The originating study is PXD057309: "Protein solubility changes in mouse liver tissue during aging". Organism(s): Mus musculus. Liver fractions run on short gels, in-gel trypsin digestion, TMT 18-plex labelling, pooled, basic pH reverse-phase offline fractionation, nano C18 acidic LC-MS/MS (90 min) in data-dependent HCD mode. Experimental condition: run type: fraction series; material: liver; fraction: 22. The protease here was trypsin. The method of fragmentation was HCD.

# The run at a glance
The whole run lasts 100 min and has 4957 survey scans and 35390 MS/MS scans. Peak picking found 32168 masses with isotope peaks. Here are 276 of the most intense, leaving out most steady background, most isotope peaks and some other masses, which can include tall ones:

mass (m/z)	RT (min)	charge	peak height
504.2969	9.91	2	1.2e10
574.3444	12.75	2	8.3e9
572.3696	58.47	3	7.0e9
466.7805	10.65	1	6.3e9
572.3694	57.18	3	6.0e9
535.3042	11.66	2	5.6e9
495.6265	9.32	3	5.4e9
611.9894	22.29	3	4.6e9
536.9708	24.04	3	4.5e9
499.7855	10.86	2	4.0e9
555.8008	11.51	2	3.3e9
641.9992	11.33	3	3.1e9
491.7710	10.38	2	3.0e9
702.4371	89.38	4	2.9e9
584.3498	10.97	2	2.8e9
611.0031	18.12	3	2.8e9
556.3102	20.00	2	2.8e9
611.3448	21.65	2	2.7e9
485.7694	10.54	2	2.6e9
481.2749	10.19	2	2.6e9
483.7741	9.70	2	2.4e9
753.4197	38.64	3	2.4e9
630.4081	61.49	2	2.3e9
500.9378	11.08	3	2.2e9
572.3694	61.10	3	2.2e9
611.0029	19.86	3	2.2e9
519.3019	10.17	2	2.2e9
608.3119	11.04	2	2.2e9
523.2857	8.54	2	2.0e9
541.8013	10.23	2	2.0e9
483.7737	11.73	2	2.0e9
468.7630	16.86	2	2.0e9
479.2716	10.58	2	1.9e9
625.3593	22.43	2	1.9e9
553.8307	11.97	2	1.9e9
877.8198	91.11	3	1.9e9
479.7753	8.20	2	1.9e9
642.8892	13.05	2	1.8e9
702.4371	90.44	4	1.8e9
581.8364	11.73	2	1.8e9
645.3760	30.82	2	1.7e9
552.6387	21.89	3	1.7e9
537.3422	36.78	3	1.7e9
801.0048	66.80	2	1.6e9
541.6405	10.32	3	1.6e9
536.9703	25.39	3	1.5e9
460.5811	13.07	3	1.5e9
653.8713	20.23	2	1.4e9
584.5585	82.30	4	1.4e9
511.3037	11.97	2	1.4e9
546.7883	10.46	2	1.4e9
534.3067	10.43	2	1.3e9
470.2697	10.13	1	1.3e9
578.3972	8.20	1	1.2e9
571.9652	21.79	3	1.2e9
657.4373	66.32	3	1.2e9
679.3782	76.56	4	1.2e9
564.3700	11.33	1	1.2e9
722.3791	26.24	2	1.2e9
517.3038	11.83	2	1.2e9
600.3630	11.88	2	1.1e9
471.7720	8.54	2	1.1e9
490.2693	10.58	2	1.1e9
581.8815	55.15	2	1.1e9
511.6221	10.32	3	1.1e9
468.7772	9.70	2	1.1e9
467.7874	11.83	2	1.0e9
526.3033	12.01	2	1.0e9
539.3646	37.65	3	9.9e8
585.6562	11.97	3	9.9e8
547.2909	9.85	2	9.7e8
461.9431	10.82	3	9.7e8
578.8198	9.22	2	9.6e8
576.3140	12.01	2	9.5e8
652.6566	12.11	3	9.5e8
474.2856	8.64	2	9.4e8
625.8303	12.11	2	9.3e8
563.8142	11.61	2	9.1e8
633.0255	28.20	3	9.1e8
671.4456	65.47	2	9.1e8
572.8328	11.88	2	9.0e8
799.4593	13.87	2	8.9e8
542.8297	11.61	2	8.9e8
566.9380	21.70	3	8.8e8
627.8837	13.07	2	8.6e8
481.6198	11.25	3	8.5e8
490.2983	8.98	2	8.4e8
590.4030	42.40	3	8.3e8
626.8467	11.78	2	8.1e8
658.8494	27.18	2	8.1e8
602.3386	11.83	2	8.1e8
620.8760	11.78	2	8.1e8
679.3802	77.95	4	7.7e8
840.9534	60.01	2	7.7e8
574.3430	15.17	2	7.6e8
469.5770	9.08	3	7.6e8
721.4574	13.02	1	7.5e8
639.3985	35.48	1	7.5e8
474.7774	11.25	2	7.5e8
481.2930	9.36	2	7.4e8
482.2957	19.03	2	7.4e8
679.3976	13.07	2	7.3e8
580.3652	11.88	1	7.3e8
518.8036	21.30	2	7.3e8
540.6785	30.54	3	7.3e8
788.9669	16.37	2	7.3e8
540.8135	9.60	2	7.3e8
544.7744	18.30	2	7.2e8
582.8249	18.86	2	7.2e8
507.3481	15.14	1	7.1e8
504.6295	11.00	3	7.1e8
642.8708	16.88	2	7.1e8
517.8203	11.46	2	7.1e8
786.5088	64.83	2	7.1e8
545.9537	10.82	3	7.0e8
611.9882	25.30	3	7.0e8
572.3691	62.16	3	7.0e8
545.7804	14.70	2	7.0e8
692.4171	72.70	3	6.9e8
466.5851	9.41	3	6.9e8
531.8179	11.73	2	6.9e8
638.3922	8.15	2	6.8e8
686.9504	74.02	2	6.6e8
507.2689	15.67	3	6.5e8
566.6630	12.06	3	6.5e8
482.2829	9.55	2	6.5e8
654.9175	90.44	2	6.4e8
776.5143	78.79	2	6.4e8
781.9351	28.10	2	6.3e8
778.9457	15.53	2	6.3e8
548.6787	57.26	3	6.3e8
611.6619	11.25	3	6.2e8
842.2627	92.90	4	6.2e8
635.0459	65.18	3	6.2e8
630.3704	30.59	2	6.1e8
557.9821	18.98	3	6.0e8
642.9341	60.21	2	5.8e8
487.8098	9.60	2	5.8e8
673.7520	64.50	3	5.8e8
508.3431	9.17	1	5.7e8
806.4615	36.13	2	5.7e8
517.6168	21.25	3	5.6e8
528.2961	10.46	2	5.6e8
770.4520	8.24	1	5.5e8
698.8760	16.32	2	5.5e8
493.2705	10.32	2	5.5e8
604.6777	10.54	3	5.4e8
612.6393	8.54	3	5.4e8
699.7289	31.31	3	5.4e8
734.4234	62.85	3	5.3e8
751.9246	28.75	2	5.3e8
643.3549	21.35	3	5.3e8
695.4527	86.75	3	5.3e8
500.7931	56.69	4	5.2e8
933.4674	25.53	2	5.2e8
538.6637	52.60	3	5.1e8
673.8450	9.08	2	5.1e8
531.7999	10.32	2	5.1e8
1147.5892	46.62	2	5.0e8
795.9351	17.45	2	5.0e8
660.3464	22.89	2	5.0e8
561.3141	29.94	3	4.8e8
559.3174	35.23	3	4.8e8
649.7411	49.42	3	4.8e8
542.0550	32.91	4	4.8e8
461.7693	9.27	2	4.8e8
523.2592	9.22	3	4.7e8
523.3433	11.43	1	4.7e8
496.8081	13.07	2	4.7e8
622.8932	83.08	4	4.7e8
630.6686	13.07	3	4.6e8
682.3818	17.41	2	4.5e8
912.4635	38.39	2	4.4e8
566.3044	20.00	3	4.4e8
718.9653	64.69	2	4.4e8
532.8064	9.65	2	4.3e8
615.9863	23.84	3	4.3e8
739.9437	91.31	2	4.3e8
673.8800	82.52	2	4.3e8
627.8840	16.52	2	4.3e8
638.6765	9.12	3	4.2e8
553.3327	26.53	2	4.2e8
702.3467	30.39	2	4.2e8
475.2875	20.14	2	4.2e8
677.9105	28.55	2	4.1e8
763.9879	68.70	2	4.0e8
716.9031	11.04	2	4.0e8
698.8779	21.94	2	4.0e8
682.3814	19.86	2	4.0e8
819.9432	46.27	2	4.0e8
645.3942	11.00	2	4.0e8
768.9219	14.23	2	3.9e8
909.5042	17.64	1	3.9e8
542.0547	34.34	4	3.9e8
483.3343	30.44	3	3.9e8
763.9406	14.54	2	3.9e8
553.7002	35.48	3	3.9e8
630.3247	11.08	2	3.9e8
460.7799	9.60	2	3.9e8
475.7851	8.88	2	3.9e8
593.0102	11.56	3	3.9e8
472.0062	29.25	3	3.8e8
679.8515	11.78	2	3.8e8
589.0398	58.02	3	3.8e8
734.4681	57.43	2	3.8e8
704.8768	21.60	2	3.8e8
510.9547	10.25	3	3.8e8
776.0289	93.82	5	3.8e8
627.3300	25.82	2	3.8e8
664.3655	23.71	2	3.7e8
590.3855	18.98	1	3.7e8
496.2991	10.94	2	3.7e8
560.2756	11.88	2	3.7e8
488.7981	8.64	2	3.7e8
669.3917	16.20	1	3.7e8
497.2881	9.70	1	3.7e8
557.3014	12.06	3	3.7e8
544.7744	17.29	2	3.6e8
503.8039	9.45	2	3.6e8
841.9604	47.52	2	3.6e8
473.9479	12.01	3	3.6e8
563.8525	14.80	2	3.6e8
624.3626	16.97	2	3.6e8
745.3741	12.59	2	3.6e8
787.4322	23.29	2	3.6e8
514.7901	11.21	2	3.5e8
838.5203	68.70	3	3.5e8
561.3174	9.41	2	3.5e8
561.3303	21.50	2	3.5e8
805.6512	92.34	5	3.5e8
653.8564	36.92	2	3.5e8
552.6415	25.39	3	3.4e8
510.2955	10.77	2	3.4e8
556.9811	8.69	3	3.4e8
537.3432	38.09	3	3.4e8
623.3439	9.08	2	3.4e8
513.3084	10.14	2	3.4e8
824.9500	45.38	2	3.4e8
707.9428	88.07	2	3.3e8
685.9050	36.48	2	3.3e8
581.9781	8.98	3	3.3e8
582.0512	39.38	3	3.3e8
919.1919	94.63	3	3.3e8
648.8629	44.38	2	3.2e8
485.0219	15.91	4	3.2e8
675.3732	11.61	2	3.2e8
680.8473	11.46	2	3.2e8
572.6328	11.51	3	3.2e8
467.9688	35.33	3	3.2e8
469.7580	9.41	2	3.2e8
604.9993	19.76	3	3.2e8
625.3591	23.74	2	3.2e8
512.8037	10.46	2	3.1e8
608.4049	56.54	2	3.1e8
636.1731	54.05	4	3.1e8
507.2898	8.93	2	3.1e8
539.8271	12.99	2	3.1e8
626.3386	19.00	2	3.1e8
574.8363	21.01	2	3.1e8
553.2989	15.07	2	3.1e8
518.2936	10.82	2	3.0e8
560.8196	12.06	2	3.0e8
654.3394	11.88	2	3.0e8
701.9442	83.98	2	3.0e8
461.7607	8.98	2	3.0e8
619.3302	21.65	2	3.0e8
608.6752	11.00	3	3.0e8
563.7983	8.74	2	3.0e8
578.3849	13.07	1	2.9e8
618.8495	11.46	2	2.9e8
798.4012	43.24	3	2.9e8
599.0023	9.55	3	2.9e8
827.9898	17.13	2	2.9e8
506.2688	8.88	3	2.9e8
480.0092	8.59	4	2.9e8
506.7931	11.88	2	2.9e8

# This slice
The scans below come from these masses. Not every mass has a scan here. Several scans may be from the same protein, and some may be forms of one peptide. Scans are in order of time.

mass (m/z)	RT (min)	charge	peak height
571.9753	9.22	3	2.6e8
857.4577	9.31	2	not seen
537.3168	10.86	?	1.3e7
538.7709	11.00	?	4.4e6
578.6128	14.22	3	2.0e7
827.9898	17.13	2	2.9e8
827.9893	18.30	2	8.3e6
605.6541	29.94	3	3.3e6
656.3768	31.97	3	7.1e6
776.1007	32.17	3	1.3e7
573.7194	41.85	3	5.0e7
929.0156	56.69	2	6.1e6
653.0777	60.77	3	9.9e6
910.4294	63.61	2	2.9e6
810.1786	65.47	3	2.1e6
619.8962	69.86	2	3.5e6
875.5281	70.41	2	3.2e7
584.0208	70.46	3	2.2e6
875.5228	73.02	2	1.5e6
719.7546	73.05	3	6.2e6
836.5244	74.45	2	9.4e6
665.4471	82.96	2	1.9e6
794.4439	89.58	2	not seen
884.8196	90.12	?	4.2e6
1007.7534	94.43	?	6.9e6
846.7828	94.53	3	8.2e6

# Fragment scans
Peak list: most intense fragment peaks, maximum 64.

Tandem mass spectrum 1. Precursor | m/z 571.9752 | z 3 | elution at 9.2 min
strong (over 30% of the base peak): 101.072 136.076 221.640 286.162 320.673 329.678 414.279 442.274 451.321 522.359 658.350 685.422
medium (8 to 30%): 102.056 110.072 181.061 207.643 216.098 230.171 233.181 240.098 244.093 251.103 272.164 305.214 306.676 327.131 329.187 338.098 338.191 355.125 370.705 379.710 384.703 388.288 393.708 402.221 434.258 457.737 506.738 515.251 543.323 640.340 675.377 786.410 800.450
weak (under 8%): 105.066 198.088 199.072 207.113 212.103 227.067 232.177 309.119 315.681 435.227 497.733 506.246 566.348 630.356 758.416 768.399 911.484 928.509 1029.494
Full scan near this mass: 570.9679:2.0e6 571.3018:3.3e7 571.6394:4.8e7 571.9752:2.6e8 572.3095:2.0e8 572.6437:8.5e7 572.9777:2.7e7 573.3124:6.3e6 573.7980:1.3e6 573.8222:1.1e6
Call: (+304.21)-HESQQDYAK(+304.21) (near certain, 99%)
From: Src substrate cortactin (Cttn, Q60598)
Interpreted peaks: b1 442.274, y2 522.359, y1 451.321, immonium Y 136.076, b2(2+) 286.162, b3-18(2+) 320.673, b3 658.350, y3 685.422, a1 414.279, immonium Q 101.072, b3(2+) 329.678, b1(2+) 221.640, cleaved tag 305.214, immonium H 110.072, b4-18(2+) 384.703, immonium E 102.056, b4(2+) 393.708, b6(2+) 515.251, b3-18 640.340, y4 800.450, b6-17(2+) 506.738, int(SQ) 216.098, b4 786.410, a2 543.323, int(QD) 244.093, b5(2+) 457.737, a4 758.416, int(SQ-18) 198.088, b4-18 768.399, a3 630.356, b6 1029.494, y5-17 911.484, y5 928.509, b6-18(2+) 506.246

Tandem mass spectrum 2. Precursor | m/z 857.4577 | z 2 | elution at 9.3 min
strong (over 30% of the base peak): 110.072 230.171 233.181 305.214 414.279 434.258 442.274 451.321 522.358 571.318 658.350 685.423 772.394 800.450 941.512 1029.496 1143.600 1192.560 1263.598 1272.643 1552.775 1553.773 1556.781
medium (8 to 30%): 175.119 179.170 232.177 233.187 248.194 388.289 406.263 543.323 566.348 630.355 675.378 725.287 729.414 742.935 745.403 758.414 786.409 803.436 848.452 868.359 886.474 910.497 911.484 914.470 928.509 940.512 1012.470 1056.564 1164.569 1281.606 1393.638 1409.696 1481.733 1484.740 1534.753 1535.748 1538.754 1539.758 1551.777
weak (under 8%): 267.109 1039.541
The same neutral mass as scan 1, at another charge and at about the same time. Shared peaks include that scan's b3, b4, b6, y1, y2, y3, y4 and y5.
Call: (+304.21)-HESQQDYAK(+304.21) (near certain, 99%)
From: Src substrate cortactin (Cttn, Q60598)
Interpreted peaks: b6 1029.496, y1 451.321, b1 442.274, b2 571.318, y3 685.423, a1 414.279, cleaved tag 305.214, y2 522.358, b3 658.350, b7 1192.560, b8 1263.598, y4 800.450, y7 1143.600, immonium H 110.072, y8 1272.643, b4 786.409, a2 543.323, y5 928.509, b5 914.470, a7 1164.569, a3 630.355, a4 758.414, y6 1056.564, b6-17 1012.470, precursor-18(2+) 848.452, y5-17 911.484, a5 886.474, y5-18 910.497, y6-17 1039.541

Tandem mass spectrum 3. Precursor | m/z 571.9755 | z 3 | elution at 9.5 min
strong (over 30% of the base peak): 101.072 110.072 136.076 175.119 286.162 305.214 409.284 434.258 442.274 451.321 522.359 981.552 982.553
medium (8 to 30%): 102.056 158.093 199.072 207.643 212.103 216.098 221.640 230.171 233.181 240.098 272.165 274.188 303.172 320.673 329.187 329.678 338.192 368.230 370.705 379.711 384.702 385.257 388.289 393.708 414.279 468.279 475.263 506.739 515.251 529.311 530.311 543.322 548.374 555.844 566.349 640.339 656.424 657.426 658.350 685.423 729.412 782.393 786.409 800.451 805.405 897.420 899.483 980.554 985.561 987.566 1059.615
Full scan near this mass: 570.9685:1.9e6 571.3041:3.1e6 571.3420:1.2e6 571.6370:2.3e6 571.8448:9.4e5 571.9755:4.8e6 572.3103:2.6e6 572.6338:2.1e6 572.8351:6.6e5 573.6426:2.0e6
Same precursor as scan 1 and at about the same time. Recurring here: that scan's b3(2+), b4, b4(2+), b6(2+), y1, y2, y3 and y4.
Call: (+304.21)-HESQQDYAK(+304.21) (near certain, 99%)
From: Src substrate cortactin (Cttn, Q60598)
Interpreted peaks: y1 451.321, immonium H 110.072, b1 442.274, y2 522.359, immonium Y 136.076, cleaved tag 305.214, b2(2+) 286.162, immonium Q 101.072, b6(2+) 515.251, b3(2+) 329.678, y3 685.423, b3 658.350, b3-18(2+) 320.673, a1 414.279, b1(2+) 221.640, b4-18(2+) 384.702, b4(2+) 393.708, y4 800.451, int(SQ) 216.098, immonium E 102.056, b4 786.409, b3-18 640.339, a2 543.322, b6-17(2+) 506.739

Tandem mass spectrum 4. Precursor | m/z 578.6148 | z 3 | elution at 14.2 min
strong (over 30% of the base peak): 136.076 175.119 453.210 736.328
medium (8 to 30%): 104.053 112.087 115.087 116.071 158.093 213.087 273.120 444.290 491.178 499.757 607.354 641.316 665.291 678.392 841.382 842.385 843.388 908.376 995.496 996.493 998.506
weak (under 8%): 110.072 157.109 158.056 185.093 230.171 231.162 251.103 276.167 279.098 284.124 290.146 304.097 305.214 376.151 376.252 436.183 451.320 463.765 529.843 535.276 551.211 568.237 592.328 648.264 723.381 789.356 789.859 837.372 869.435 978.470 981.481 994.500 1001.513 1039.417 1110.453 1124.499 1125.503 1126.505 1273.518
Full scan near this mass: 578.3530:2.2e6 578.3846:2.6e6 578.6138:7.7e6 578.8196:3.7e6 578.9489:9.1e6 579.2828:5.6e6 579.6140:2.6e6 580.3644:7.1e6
Call: (+304.21)-RYAMGDAPDYDR (near certain, 99%)
From: Glutathione S-transferase Mu 6 (Gstm6, O35660)
Interpreted peaks: y1 175.119, y3 453.210, immonium Y 136.076, y6 736.328, b6(2+) 499.757, y1-17 158.093, int(PD) 213.087, immonium R-17 112.087, b2-17 607.354, y5 665.291, b3-17 678.392, b6 998.506, y2-17 273.120, b9(2+) 641.316, int(PDYD) 491.178, immonium M 104.053, y8 908.376, y4 568.237, y3-17 436.183, y9 1039.417, y11 1273.518, b6-17 981.481, y5-17 648.264, cleaved tag 305.214, b1(2+) 231.162, int(DY) 279.098, y2 290.146, y10 1110.453, b7(2+) 535.276, y4-17 551.211, int(DY-28) 251.103, y1-18 157.109, int(PD-28) 185.093, int(PDY) 376.151, int(MGD) 304.097, int(DAP) 284.124

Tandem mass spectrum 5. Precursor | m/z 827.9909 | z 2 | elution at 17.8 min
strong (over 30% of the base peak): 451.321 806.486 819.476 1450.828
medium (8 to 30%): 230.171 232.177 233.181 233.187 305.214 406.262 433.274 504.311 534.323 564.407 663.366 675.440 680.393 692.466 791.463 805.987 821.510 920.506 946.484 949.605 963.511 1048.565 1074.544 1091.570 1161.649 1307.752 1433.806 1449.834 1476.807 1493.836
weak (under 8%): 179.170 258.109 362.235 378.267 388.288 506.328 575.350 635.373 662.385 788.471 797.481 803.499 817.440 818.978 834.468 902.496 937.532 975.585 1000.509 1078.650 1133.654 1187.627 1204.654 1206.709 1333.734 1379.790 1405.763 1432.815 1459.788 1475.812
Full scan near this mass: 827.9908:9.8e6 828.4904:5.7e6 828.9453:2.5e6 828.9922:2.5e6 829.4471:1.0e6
Call: (+304.21)-GQSRTEAGIK(+304.21) (toss-up, 60%)
From: Tetraspanin 9 (Tspan9, D3YXN7), if the peptide is right
Interpreted peaks: y1 451.321, precursor-17(2+) 819.476, y2 564.407, y5 821.510, y4 692.466, cleaved tag 305.214, b8-17 1074.544, b6 963.511, b8 1091.570, b6-17 946.484, y4-17 675.440, b5 834.468, b9-17 1187.627, y7 1078.650, b5-17 817.440, y5-18 803.499, b9 1204.654, precursor-18(2+) 818.978, b1 362.235, int(EAG) 258.109

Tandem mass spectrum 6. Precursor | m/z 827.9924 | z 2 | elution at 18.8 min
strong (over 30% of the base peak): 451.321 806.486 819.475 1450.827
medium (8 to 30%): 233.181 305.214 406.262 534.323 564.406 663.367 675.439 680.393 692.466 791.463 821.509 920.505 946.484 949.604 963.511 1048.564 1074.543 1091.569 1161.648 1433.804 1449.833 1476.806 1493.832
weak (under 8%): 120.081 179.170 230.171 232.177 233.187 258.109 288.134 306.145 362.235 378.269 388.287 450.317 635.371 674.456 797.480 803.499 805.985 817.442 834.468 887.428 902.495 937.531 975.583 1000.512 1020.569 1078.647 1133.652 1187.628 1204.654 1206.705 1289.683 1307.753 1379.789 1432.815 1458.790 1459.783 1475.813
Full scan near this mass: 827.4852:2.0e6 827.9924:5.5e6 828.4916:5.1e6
Call: (+304.21)-GQSRTEAGIK(+304.21) (likely, 75%)
From: Tetraspanin 9 (Tspan9, D3YXN7), if the peptide is right
Interpreted peaks: y1 451.321, precursor-17(2+) 819.475, y2 564.406, y4 692.466, y5 821.509, cleaved tag 305.214, b8-17 1074.543, b6 963.511, b8 1091.569, b6-17 946.484, y4-17 675.439, b9-17 1187.628, b5-17 817.442, y7 1078.647, b5 834.468, y5-18 803.499, b9 1204.654, int(EAG) 258.109, b1 362.235

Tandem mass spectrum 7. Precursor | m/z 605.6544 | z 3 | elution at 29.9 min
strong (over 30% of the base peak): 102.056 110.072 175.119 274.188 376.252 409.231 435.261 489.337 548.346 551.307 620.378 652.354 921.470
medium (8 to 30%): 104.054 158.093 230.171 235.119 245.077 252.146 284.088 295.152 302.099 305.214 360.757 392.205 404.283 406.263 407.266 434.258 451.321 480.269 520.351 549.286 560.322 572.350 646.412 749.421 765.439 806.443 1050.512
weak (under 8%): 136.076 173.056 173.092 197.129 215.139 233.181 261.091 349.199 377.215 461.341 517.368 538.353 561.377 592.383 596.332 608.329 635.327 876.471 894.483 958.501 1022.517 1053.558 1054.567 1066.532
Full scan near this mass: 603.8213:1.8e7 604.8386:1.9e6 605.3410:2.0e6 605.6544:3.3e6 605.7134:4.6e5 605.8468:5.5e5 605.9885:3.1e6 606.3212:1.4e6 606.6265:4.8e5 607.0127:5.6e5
Call: (+304.21)-ALMEGDEITAAPHR (near certain, 99%)
From: Cilia- and flagella-associated protein 410 (Cfap410, Q8C6G1)
Interpreted peaks: y6 652.354, b2 489.337, b3 620.378, y1 175.119, y5 551.307, b6 921.470, immonium H 110.072, b1 376.252, y3 409.231, immonium E 102.056, b7 1050.512, y4 480.269, b4 749.421, y3-17 392.205, y7 765.439, int(PH) 235.119, cleaved tag 305.214, immonium M 104.054, int(EGD) 302.099, int(DE) 245.077, int(EGD-18) 284.088, b5 806.443, y1-17 158.093, y2-17 295.152, int(IT-18) 197.129, int(IT) 215.139, int(TA) 173.092, int(GD) 173.056, a2 461.341, a7 1022.517, y8-18 876.471, y8 894.483, y10 1066.532, int(ME) 261.091, y6-17 635.327, a3 592.383

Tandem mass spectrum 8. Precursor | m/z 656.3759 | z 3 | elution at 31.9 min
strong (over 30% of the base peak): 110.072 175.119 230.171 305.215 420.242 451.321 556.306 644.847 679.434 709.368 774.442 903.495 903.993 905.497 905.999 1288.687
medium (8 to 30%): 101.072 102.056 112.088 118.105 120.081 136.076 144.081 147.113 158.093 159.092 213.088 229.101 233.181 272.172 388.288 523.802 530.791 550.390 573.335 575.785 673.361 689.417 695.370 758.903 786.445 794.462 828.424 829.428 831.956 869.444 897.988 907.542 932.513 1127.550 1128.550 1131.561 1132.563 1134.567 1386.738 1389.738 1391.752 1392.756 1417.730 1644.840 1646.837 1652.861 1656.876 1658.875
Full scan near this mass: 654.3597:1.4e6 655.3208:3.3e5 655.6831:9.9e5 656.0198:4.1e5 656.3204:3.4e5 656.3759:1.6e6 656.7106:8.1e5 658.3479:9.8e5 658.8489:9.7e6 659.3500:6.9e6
Call: (+304.21)-DNRIEQLDEVK(+304.21) (near certain, 99%)
From: Nischarin (Nisch, Q80TM9)
Interpreted peaks: y1 451.321, b8(2+) 644.847, b1 420.242, b9(2+) 709.368, cleaved tag 305.215, y10(2+) 774.442, b8 1288.687, y3 679.434, b9 1417.730, b3-17 673.361, y2 550.390, b4-17 786.445, immonium R-17 112.088, immonium E 102.056, y4 794.462, b6(2+) 530.791, immonium Q 101.072, b10(2+) 758.903, y5 907.542, b5 932.513, a9 1389.738

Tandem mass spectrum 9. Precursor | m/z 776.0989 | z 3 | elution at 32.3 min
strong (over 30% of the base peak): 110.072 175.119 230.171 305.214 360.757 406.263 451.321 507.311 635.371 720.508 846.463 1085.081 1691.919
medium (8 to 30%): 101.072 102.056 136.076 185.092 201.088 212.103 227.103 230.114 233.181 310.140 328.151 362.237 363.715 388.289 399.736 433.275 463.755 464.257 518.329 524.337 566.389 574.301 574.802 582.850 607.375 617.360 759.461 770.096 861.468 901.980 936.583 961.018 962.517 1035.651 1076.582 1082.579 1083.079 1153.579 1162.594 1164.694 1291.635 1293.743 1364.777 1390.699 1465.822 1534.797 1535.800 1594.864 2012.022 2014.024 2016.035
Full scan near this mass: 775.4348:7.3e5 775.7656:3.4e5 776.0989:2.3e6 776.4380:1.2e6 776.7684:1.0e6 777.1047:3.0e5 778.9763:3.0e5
Call: (+304.21)-TTQPETAEEVTDLK(+304.21)R (near certain, 99%)
From: Shootin-1 (Shtn1, Q8K2Q9)
Interpreted peaks: b3 635.371, y12 1691.919, y1 175.119, y12(2+) 846.463, y3(2+) 360.757, y3 720.508, b1 406.263, cleaved tag 305.214, b2 507.311, y5 936.583, y9 1364.777, y10 1465.822, b5 861.468, y6 1035.651, y6(2+) 518.329, b3-18 617.360, y7 1164.694, int(PET-18) 310.140, y8 1293.743, y14(2+) 961.018, a3 607.375, y13-17(2+) 901.980, b14(2+) 1076.582, b6 962.517, int(PE) 227.103, b10 1390.699, immonium Q 101.072, b9 1291.635, y7(2+) 582.850, immonium E 102.056, b8 1162.594, y11 1594.864, int(PET) 328.151, int(TQ) 230.114, int(TQ-18) 212.103, precursor-18(3+) 770.096, int(AE) 201.088

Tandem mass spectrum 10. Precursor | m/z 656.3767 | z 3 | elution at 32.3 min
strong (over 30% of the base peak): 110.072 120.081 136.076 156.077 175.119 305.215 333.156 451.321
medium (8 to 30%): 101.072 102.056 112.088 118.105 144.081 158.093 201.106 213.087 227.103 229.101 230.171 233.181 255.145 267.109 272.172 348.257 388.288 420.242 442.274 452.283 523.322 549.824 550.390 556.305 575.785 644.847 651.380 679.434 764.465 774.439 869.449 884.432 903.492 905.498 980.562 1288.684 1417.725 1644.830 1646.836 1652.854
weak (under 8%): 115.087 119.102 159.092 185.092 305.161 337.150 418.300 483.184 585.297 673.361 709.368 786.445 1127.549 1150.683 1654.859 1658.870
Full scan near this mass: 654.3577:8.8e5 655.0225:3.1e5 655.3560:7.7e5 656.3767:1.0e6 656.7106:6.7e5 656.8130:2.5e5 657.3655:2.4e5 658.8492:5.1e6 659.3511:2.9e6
The same precursor as scan 8 and at about the same time. The peaks in common include that scan's b8, b8(2+), b9, b9(2+), y1, y2, y3 and y10(2+).
Call: (+304.21)-DNRIEQLDEVK(+304.21) (very likely, 90%)
From: Nischarin (Nisch, Q80TM9)
Interpreted peaks: y1 451.321, cleaved tag 305.215, b1 420.242, b8(2+) 644.847, immonium E 102.056, y10(2+) 774.439, immonium Q 101.072, immonium R-17 112.088, b8 1288.684, y2 550.390, y3 679.434, b9 1417.725, b4-17 786.445, b9(2+) 709.368, b3-17 673.361

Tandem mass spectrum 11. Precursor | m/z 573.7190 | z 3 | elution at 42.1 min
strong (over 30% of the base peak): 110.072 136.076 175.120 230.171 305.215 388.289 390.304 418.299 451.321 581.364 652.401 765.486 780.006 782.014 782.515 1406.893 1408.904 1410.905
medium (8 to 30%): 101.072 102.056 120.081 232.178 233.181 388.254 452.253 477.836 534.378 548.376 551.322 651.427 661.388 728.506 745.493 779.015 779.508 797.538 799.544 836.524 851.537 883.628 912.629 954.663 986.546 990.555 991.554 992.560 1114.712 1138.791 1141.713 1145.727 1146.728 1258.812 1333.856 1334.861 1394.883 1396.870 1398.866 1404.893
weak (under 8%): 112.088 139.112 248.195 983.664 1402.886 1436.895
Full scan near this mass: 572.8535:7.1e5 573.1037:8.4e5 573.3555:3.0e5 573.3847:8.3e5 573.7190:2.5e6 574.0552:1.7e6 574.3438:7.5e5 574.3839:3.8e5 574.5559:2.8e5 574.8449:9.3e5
Call: (+304.21)-SFLLAK(+304.21)K(+304.21) (very likely, 85%)
From: Small ribosomal subunit protein mS39 (Ptcd3, Q14C51)
Interpreted peaks: cleaved tag 305.215, y1 451.321, b3 652.401, b4 765.486, y3 954.663, b5 836.524, immonium F 120.081, y3(2+) 477.836, y4(2+) 534.378, y2 883.628

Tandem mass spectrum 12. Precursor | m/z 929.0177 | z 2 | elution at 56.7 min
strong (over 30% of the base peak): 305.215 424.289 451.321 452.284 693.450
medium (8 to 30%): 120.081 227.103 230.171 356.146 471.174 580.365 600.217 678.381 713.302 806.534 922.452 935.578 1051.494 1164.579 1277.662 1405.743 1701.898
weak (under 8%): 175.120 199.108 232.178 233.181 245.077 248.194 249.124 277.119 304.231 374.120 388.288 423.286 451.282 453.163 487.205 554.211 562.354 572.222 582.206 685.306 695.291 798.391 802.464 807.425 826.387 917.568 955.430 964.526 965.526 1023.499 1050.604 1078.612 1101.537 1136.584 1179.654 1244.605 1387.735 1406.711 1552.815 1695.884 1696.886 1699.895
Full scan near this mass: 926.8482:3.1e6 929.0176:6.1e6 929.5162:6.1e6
Call: (+304.21)-FPEEDEILEK(+304.21) (near certain, 99%)
From: Eukaryotic translation initiation factor 2 subunit 2 (Eif2s2, Q99L45)
Interpreted peaks: b1 452.284, a1 424.289, y1 451.321, cleaved tag 305.215, y3 693.450, y9 1405.743, b6 1051.494, y2 580.365, int(PEEDE) 600.217, b5 922.452, b7 1164.579, int(PEED) 471.174, int(PEEDEI) 713.302, y4 806.534, y5 935.578, immonium F 120.081, int(PEE) 356.146, b8 1277.662, b3 678.381, int(PE) 227.103, y7 1179.654, b4 807.425, y6 1050.604, b9 1406.711, a7 1136.584, a6 1023.499, y2-18 562.354, int(PE-28) 199.108, y5-18 917.568, y9-18 1387.735, int(ED) 245.077, int(EED) 374.120, int(EDEI) 487.205

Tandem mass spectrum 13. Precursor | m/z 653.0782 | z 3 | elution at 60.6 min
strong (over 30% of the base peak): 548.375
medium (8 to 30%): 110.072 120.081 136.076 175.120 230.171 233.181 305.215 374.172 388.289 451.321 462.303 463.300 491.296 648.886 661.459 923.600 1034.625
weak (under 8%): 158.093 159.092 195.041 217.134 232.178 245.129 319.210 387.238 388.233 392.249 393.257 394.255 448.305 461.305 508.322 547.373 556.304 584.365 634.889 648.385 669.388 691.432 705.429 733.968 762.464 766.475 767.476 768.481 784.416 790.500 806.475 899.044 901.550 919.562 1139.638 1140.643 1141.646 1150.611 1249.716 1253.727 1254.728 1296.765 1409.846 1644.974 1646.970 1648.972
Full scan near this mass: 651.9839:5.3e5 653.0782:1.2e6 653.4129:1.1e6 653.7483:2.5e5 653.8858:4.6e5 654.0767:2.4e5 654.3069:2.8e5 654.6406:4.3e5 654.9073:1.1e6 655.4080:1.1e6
Call: (+304.21)-WK(+304.21)PFEIPK(+304.21) (near certain, 99%)
From: Homogentisate 1,2-dioxygenase (Hgd, O09173)
Interpreted peaks: y2 548.375, cleaved tag 305.215, b5(2+) 648.886, y1 451.321, b1 491.296, b2(2+) 462.303, y6 1034.625, a1 463.300, int(PFE) 374.172, y3 661.459, b2 923.600, immonium F 120.081, b5 1296.765, b6(2+) 705.429, int(K(+304.21)PFE) 806.475, int(PF) 245.129, b4(2+) 584.365, immonium W 159.092, y4-17(2+) 387.238, int(PF-28) 217.134, y5-18 919.562, y4 790.500, y7(2+) 733.968, b6 1409.846

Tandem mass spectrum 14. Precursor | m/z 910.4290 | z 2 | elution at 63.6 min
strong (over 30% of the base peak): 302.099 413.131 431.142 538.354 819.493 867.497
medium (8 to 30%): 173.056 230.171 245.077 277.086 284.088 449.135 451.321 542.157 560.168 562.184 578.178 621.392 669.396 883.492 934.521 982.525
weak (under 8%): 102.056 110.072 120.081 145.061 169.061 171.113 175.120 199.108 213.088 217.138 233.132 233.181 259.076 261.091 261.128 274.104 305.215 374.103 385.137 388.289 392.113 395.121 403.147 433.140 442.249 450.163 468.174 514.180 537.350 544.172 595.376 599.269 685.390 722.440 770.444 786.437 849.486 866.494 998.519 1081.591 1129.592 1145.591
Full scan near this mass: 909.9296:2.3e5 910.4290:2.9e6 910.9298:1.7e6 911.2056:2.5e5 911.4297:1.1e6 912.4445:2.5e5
Call: (+42.01)-SGDEM(+15.99)IFDPTMSK(+304.21) (near certain, 98%)
From: Eukaryotic translation initiation factor 2 subunit 2 (Eif2s2, Q99L45)
Interpreted peaks: b4 431.142, b3 302.099, y5 867.497, y2 538.354, b4-18 413.131, y1 451.321, b3-18 284.088, int(GDEM(+15.99)) 449.135, int(EM(+15.99)) 277.086, int(DE) 245.077, b5-18 560.168, b5 578.178, y3 669.396, y6 982.525, int(GD) 173.056, int(M(+15.99)I-28) 233.132, cleaved tag 305.215, int(DEM(+15.99)) 392.113, b2-18 169.061, a3 274.104, y7 1129.592, a1 102.056, int(EM(+15.99)-18) 259.076, a4 403.147, y4 770.444, int(DP) 213.088, y5-18 849.486, int(GD-28) 145.061, int(PT) 199.108, immonium F 120.081, int(DEM(+15.99)-18) 374.103, int(M(+15.99)I) 261.128, int(PT-28) 171.113, b5-64 514.180

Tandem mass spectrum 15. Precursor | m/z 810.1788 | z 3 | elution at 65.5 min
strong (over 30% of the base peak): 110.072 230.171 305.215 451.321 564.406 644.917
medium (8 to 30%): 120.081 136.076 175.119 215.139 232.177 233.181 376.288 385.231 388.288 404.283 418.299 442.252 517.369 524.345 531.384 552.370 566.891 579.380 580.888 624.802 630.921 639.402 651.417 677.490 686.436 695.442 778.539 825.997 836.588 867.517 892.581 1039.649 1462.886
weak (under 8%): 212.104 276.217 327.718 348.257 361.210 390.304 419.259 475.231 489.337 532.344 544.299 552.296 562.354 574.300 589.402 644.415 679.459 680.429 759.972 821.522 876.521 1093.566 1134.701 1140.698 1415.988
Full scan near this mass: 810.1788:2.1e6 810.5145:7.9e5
Call: (+304.21)-VK(+304.21)PNLQTFNTILK(+304.21) (near certain, 99%)
From: Small ribosomal subunit protein mS39 (Ptcd3, Q14C51)
Interpreted peaks: y1 451.321, y2 564.406, cleaved tag 305.215, b6(2+) 644.917, b1 404.283, b7(2+) 695.442, y3 677.490, a1 376.288, b2 836.588, y4 778.539, b9(2+) 825.997, b4(2+) 524.345, y5 892.581, immonium F 120.081, b10-18(2+) 867.517, b5(2+) 580.888, b7-18(2+) 686.436, y6 1039.649, int(TI) 215.139, y7 1140.698, int(PN) 212.104, b8-18(2+) 759.972, b10(2+) 876.521

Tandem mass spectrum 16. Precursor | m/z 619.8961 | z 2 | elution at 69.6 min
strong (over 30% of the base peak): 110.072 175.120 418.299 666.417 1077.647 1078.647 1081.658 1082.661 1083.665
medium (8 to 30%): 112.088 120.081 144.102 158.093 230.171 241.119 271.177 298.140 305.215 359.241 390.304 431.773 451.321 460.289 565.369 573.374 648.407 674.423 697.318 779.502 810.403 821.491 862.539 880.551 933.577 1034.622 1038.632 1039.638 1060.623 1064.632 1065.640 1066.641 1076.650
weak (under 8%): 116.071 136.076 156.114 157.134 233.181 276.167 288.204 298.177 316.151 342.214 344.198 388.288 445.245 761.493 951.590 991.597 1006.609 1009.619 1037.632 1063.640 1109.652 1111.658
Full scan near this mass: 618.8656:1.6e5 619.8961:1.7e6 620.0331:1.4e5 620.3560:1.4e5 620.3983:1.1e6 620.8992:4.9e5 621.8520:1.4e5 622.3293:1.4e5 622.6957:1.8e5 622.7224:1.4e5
Call: (+304.21)-LFTLTALR (near certain, 99%)
From: Glutamine--tRNA ligase (Qars1, Q8BML9)
Interpreted peaks: y1 175.120, b3 666.417, b1 418.299, cleaved tag 305.215, y7 821.491, b2 565.369, b4 779.502, immonium F 120.081, y1-17 158.093, a1 390.304, b5 880.551, y2-17 271.177, b5-18 862.539, b3-18 648.407, immonium R-17 112.088, y6 674.423, b6-18 933.577, y3 359.241, y5 573.374, y4 460.289, y2 288.204, b6 951.590, b4-18 761.493, y3-17 342.214

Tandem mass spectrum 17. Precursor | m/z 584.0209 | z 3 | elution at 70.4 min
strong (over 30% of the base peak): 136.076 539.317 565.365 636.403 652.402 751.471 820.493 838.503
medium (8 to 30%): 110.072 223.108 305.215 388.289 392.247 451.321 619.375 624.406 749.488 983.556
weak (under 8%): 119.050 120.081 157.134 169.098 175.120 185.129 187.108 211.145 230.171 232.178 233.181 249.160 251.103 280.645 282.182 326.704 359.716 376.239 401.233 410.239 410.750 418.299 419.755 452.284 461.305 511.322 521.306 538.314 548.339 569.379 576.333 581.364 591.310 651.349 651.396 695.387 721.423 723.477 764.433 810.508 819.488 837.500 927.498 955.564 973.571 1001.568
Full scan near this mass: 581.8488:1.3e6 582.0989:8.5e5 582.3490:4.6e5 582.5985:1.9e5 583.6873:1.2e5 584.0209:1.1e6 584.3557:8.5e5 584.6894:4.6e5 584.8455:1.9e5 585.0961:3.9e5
Call: (+304.21)-SFLVSYIANK(+304.21) (near certain, 99%)
From: Glutamine--tRNA ligase (Qars1, Q8BML9)
Interpreted peaks: immonium Y 136.076, b3 652.402, b5-18 820.493, b2 539.317, y3 636.403, b5 838.503, y2 565.365, b4 751.471, y1 451.321, cleaved tag 305.215, b6-18 983.556, b1 392.247, a3 624.406, y4 749.488, int(SY-28) 223.108, y3-17 619.375, int(VS-18) 169.098, y2-17 548.339, b6 1001.568, immonium F 120.081, b2-18 521.306, a2 511.322, a6 973.571, int(SY) 251.103, int(IA) 185.129, int(IA-28) 157.134, int(VS) 187.108, a4 723.477, a5 810.508

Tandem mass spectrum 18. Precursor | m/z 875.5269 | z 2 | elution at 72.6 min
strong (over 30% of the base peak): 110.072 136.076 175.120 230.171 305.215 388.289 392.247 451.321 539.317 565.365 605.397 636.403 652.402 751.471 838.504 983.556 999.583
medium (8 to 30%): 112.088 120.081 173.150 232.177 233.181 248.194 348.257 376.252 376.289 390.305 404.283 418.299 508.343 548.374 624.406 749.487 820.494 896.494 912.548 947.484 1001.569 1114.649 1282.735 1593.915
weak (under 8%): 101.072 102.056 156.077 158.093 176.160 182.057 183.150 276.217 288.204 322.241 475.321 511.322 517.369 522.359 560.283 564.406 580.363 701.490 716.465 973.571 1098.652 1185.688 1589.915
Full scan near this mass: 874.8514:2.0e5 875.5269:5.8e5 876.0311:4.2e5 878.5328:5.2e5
The same neutral mass as scan 17, in a different charge state, but 2 min later. Recurring here: that scan's b3, b4, b5, b6, y1, y2, y3 and y4.
Call: (+304.21)-SFLVSYIANK(+304.21) (near certain, 99%)
From: Glutamine--tRNA ligase (Qars1, Q8BML9)
Interpreted peaks: cleaved tag 305.215, b3 652.402, y1 451.321, b2 539.317, b4 751.471, b1 392.247, immonium Y 136.076, b5 838.504, y3 636.403, y2 565.365, b6-18 983.556, y6 999.583, immonium F 120.081, b5-18 820.494, a3 624.406, b6 1001.569, b7 1114.649, y4 749.487, y5 912.548, a2 511.322, a6 973.571, y7 1098.652, b8 1185.688

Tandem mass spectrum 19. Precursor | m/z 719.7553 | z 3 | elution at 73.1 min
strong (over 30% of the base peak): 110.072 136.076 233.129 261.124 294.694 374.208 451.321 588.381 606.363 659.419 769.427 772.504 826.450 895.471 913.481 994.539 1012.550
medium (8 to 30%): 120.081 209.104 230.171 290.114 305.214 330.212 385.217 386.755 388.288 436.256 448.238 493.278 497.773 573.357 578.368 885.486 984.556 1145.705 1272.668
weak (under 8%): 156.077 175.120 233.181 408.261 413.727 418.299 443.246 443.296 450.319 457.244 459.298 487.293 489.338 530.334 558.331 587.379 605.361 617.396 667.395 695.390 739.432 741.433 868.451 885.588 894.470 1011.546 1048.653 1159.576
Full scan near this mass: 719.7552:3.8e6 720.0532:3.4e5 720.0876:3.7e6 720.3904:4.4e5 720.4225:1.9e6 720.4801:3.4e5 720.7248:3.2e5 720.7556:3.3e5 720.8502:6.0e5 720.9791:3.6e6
Call: (+304.21)-MGIYGSVPYLLAHK(+304.21) (near certain, 99%)
From: Neutral alpha-glucosidase C (Ganc, Q8BVW0)
Interpreted peaks: b3 606.363, y1 451.321, b6 913.481, y2 588.381, b6-18 895.471, b7 1012.550, y3 659.419, int(PY) 261.124, int(PY-28) 233.129, immonium Y 136.076, immonium H 110.072, int(PYL) 374.208, y2(2+) 294.694, b7-18 994.539, b5 826.450, y4 772.504, b4 769.427, b2 493.278, y7 1145.705, b1 436.256, cleaved tag 305.214, a6 885.486, a7 984.556, a3 578.368, y3(2+) 330.212, y7(2+) 573.357, b9 1272.668, y4(2+) 386.755, int(AH) 209.104, int(PYLL) 487.293, int(PYLLAH) 695.390, y6 1048.653, y5 885.588, y5(2+) 443.296, int(PYLLA) 558.331, a4 741.433, a1 408.261

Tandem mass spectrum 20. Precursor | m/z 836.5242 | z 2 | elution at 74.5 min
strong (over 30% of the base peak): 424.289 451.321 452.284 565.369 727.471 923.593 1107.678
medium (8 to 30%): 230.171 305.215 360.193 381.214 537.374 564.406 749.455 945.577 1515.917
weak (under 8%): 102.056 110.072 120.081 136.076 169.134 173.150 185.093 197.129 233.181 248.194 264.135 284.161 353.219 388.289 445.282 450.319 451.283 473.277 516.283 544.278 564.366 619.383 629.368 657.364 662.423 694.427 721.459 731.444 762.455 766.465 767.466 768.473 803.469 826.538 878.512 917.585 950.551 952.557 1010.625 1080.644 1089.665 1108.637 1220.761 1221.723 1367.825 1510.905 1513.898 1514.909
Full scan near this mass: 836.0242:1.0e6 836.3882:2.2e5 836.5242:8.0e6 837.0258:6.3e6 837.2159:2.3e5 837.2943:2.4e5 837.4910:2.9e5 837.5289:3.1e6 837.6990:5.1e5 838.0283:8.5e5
Call: (+304.21)-FLPSPVYLK(+304.21) (near certain, 99%)
From: Glutathione S-transferase Mu 6 (Gstm6, O35660)
Interpreted peaks: b1 452.284, b2 565.369, y1 451.321, y5 923.593, y3 727.471, y7 1107.678, a1 424.289, y2 564.406, cleaved tag 305.215, b4 749.455, a2 537.374, b6 945.577, int(PVY) 360.193, int(PSPV) 381.214, int(PSPVY) 544.278, y6 1010.625, int(PSPVYL) 657.364, y8 1220.761, int(PV) 197.129, int(PV-28) 169.134, b4-18 731.444, b7 1108.637, immonium Y 136.076, a4 721.459, b3 662.423, a6 917.585, int(PS) 185.093, immonium F 120.081, int(SPV) 284.161, y4 826.538, b8 1221.723, int(PVYL) 473.277, y7-18 1089.665, a7 1080.644

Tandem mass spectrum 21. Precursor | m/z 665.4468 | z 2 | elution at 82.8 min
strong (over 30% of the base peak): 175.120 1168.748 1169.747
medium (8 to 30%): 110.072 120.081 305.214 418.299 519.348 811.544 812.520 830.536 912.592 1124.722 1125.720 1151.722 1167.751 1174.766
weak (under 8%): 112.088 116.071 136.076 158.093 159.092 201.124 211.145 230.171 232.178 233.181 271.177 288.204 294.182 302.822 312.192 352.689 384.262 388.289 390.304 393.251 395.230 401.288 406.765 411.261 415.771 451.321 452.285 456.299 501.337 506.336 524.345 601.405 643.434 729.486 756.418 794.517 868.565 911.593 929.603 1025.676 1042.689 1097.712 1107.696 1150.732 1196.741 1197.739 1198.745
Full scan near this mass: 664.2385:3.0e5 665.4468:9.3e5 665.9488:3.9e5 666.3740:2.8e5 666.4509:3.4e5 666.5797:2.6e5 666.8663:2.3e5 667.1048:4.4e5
Call: (+304.21)-LTPLTVLLR (near certain, 99%)
From: Bromodomain-containing protein 1 (Brd1, G5E8P1)
Interpreted peaks: y1 175.120, y7 811.544, b1 418.299, b2 519.348, y8 912.592, b5 830.536, b5-18 812.520, cleaved tag 305.214, int(TPL) 312.192, a1 390.304, y1-17 158.093, int(TPL-18) 294.182, y2-17 271.177, b4 729.486, b6 929.603, int(PLTV) 411.261, int(PLTVL) 524.345, b6-18 911.593, y3 401.288, immonium R-17 112.088, y3-17 384.262, y2 288.204, y7-17 794.517, b2-18 501.337, b7 1042.689, y5 601.405

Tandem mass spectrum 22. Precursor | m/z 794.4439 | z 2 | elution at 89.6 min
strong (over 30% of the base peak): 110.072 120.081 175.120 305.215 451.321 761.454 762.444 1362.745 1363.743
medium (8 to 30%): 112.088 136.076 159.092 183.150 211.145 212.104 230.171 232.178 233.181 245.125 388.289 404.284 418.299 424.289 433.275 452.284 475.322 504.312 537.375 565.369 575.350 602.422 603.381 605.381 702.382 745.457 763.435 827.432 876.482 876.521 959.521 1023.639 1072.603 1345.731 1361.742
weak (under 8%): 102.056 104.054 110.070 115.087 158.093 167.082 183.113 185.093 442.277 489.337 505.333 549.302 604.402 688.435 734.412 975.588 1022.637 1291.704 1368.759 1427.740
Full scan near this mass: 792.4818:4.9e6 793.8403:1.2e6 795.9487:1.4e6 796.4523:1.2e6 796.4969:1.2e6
Call: (+304.21)-FIM(+15.99)DLVSSLSR (near certain, 99%)
From: Neprilysin (Mme, Q61391)
Interpreted peaks: precursor-64(2+) 762.444, y1 175.120, y7 761.454, cleaved tag 305.215, immonium F 120.081, b1 452.284, a1 424.289, a2 537.375, y9-64 959.521, b4-64 763.435, y10-64 1072.603, b2 565.369, b4 827.432, immonium R-17 112.088, y2-17 245.125, b5-64 876.521, y8 876.482, y1-17 158.093, y5 549.302, immonium M 104.054, b6-64 975.588

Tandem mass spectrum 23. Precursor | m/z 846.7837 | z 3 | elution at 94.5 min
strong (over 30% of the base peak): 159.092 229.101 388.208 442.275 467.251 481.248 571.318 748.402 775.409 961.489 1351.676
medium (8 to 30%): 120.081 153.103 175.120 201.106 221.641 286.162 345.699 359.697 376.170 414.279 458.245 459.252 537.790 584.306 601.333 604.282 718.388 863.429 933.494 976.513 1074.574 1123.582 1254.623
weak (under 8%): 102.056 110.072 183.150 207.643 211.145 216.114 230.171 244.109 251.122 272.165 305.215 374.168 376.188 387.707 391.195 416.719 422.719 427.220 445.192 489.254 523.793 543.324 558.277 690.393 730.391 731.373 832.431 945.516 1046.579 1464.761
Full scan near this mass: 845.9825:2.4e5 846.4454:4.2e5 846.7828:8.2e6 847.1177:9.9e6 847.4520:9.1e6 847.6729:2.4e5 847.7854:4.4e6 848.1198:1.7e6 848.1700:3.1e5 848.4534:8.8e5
Call: (+304.21)-HEFGWIIPMFLDFPLSER (near certain, 99%)
From: Liver carboxylesterase 1 (Ces1, Q8VCC2)
Interpreted peaks: y6 748.402, b4(2+) 388.208, b4 775.409, immonium W 159.092, y11 1351.676, b2 571.318, b1 442.275, b5(2+) 481.248, b5 961.489, int(PM) 229.101, int(PM-28) 201.106, y5 601.333, a5 933.494, b2(2+) 286.162, y9 1123.582, immonium F 120.081, b3 718.388, y1 175.120, b3(2+) 359.697, y7 863.429, int(PMF) 376.170, y8 976.513, b6(2+) 537.790, y5-17 584.306, b6 1074.574, y10 1254.623, int(PMFLD) 604.282, a1 414.279, b1(2+) 221.641, y6-17 731.373, y6-18 730.391, a3 690.393, immonium E 102.056, int(GW) 244.109, int(GW-28) 216.114, int(IP) 211.145, int(IP-28) 183.150, cleaved tag 305.215, immonium H 110.072, int(FLD) 376.188, a2 543.324, a6 1046.579, y3 391.195, int(IPMF) 489.254, y12 1464.761, y3-17 374.168, int(PLSE) 427.220

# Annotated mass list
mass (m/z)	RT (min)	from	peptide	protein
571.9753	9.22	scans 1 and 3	(+304.21)-HESQQDYAK(+304.21)	Cttn
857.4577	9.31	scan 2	(+304.21)-HESQQDYAK(+304.21)	Cttn
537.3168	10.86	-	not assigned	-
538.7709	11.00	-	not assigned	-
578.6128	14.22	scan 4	(+304.21)-RYAMGDAPDYDR	Gstm6
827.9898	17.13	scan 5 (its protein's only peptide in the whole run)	(+304.21)-GQSRTEAGIK(+304.21) (uncertain)	Tspan9, if the peptide is right (rests on one peptide)
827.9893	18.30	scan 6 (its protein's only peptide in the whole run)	(+304.21)-GQSRTEAGIK(+304.21) (uncertain)	Tspan9, if the peptide is right (rests on one peptide)
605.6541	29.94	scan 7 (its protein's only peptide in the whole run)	(+304.21)-ALMEGDEITAAPHR	Cfap410 (rests on one peptide)
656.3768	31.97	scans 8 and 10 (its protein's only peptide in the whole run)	(+304.21)-DNRIEQLDEVK(+304.21)	Nisch (rests on one peptide)
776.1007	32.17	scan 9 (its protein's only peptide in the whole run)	(+304.21)-TTQPETAEEVTDLK(+304.21)R	Shtn1 (rests on one peptide)
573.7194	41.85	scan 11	(+304.21)-SFLLAK(+304.21)K(+304.21)	Ptcd3
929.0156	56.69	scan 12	(+304.21)-FPEEDEILEK(+304.21)	Eif2s2
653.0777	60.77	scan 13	(+304.21)-WK(+304.21)PFEIPK(+304.21)	Hgd
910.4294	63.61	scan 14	(+42.01)-SGDEM(+15.99)IFDPTMSK(+304.21)	Eif2s2
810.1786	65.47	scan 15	(+304.21)-VK(+304.21)PNLQTFNTILK(+304.21)	Ptcd3
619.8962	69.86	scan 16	(+304.21)-LFTLTALR	Qars1
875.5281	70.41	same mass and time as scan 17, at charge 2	(+304.21)-SFLVSYIANK(+304.21)	Qars1
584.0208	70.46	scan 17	(+304.21)-SFLVSYIANK(+304.21)	Qars1
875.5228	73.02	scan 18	(+304.21)-SFLVSYIANK(+304.21)	Qars1
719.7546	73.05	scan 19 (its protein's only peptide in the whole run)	(+304.21)-MGIYGSVPYLLAHK(+304.21)	Ganc (rests on one peptide)
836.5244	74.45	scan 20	(+304.21)-FLPSPVYLK(+304.21)	Gstm6
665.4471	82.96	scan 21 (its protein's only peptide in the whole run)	(+304.21)-LTPLTVLLR	Brd1 (rests on one peptide)
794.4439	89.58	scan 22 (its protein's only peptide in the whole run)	(+304.21)-FIM(+15.99)DLVSSLSR	Mme (rests on one peptide)
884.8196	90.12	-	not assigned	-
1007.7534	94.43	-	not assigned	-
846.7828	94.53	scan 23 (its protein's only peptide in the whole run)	(+304.21)-HEFGWIIPMFLDFPLSER	Ces1 (rests on one peptide)

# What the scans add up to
- Scans 4 and 20: 2 peptides of Glutathione S-transferase Mu 6 (Gstm6, O35660). These scans cover residues 32-43 and 203-211 of its 218 residues.
- Scans 11 and 15: 2 peptides of Small ribosomal subunit protein mS39 (Ptcd3, Q14C51). These scans cover residues 106-112 and 327-339 of its 685 residues.
- Scans 12 and 14: 2 peptides of Eukaryotic translation initiation factor 2 subunit 2 (Eif2s2, Q99L45). These scans cover residues 2-14 and 133-142 of its 331 residues.
- Scans 16, 17 and 18: 2 peptides of Glutamine--tRNA ligase (Qars1, Q8BML9). These scans cover residues 70-79 and 516-523 of its 775 residues.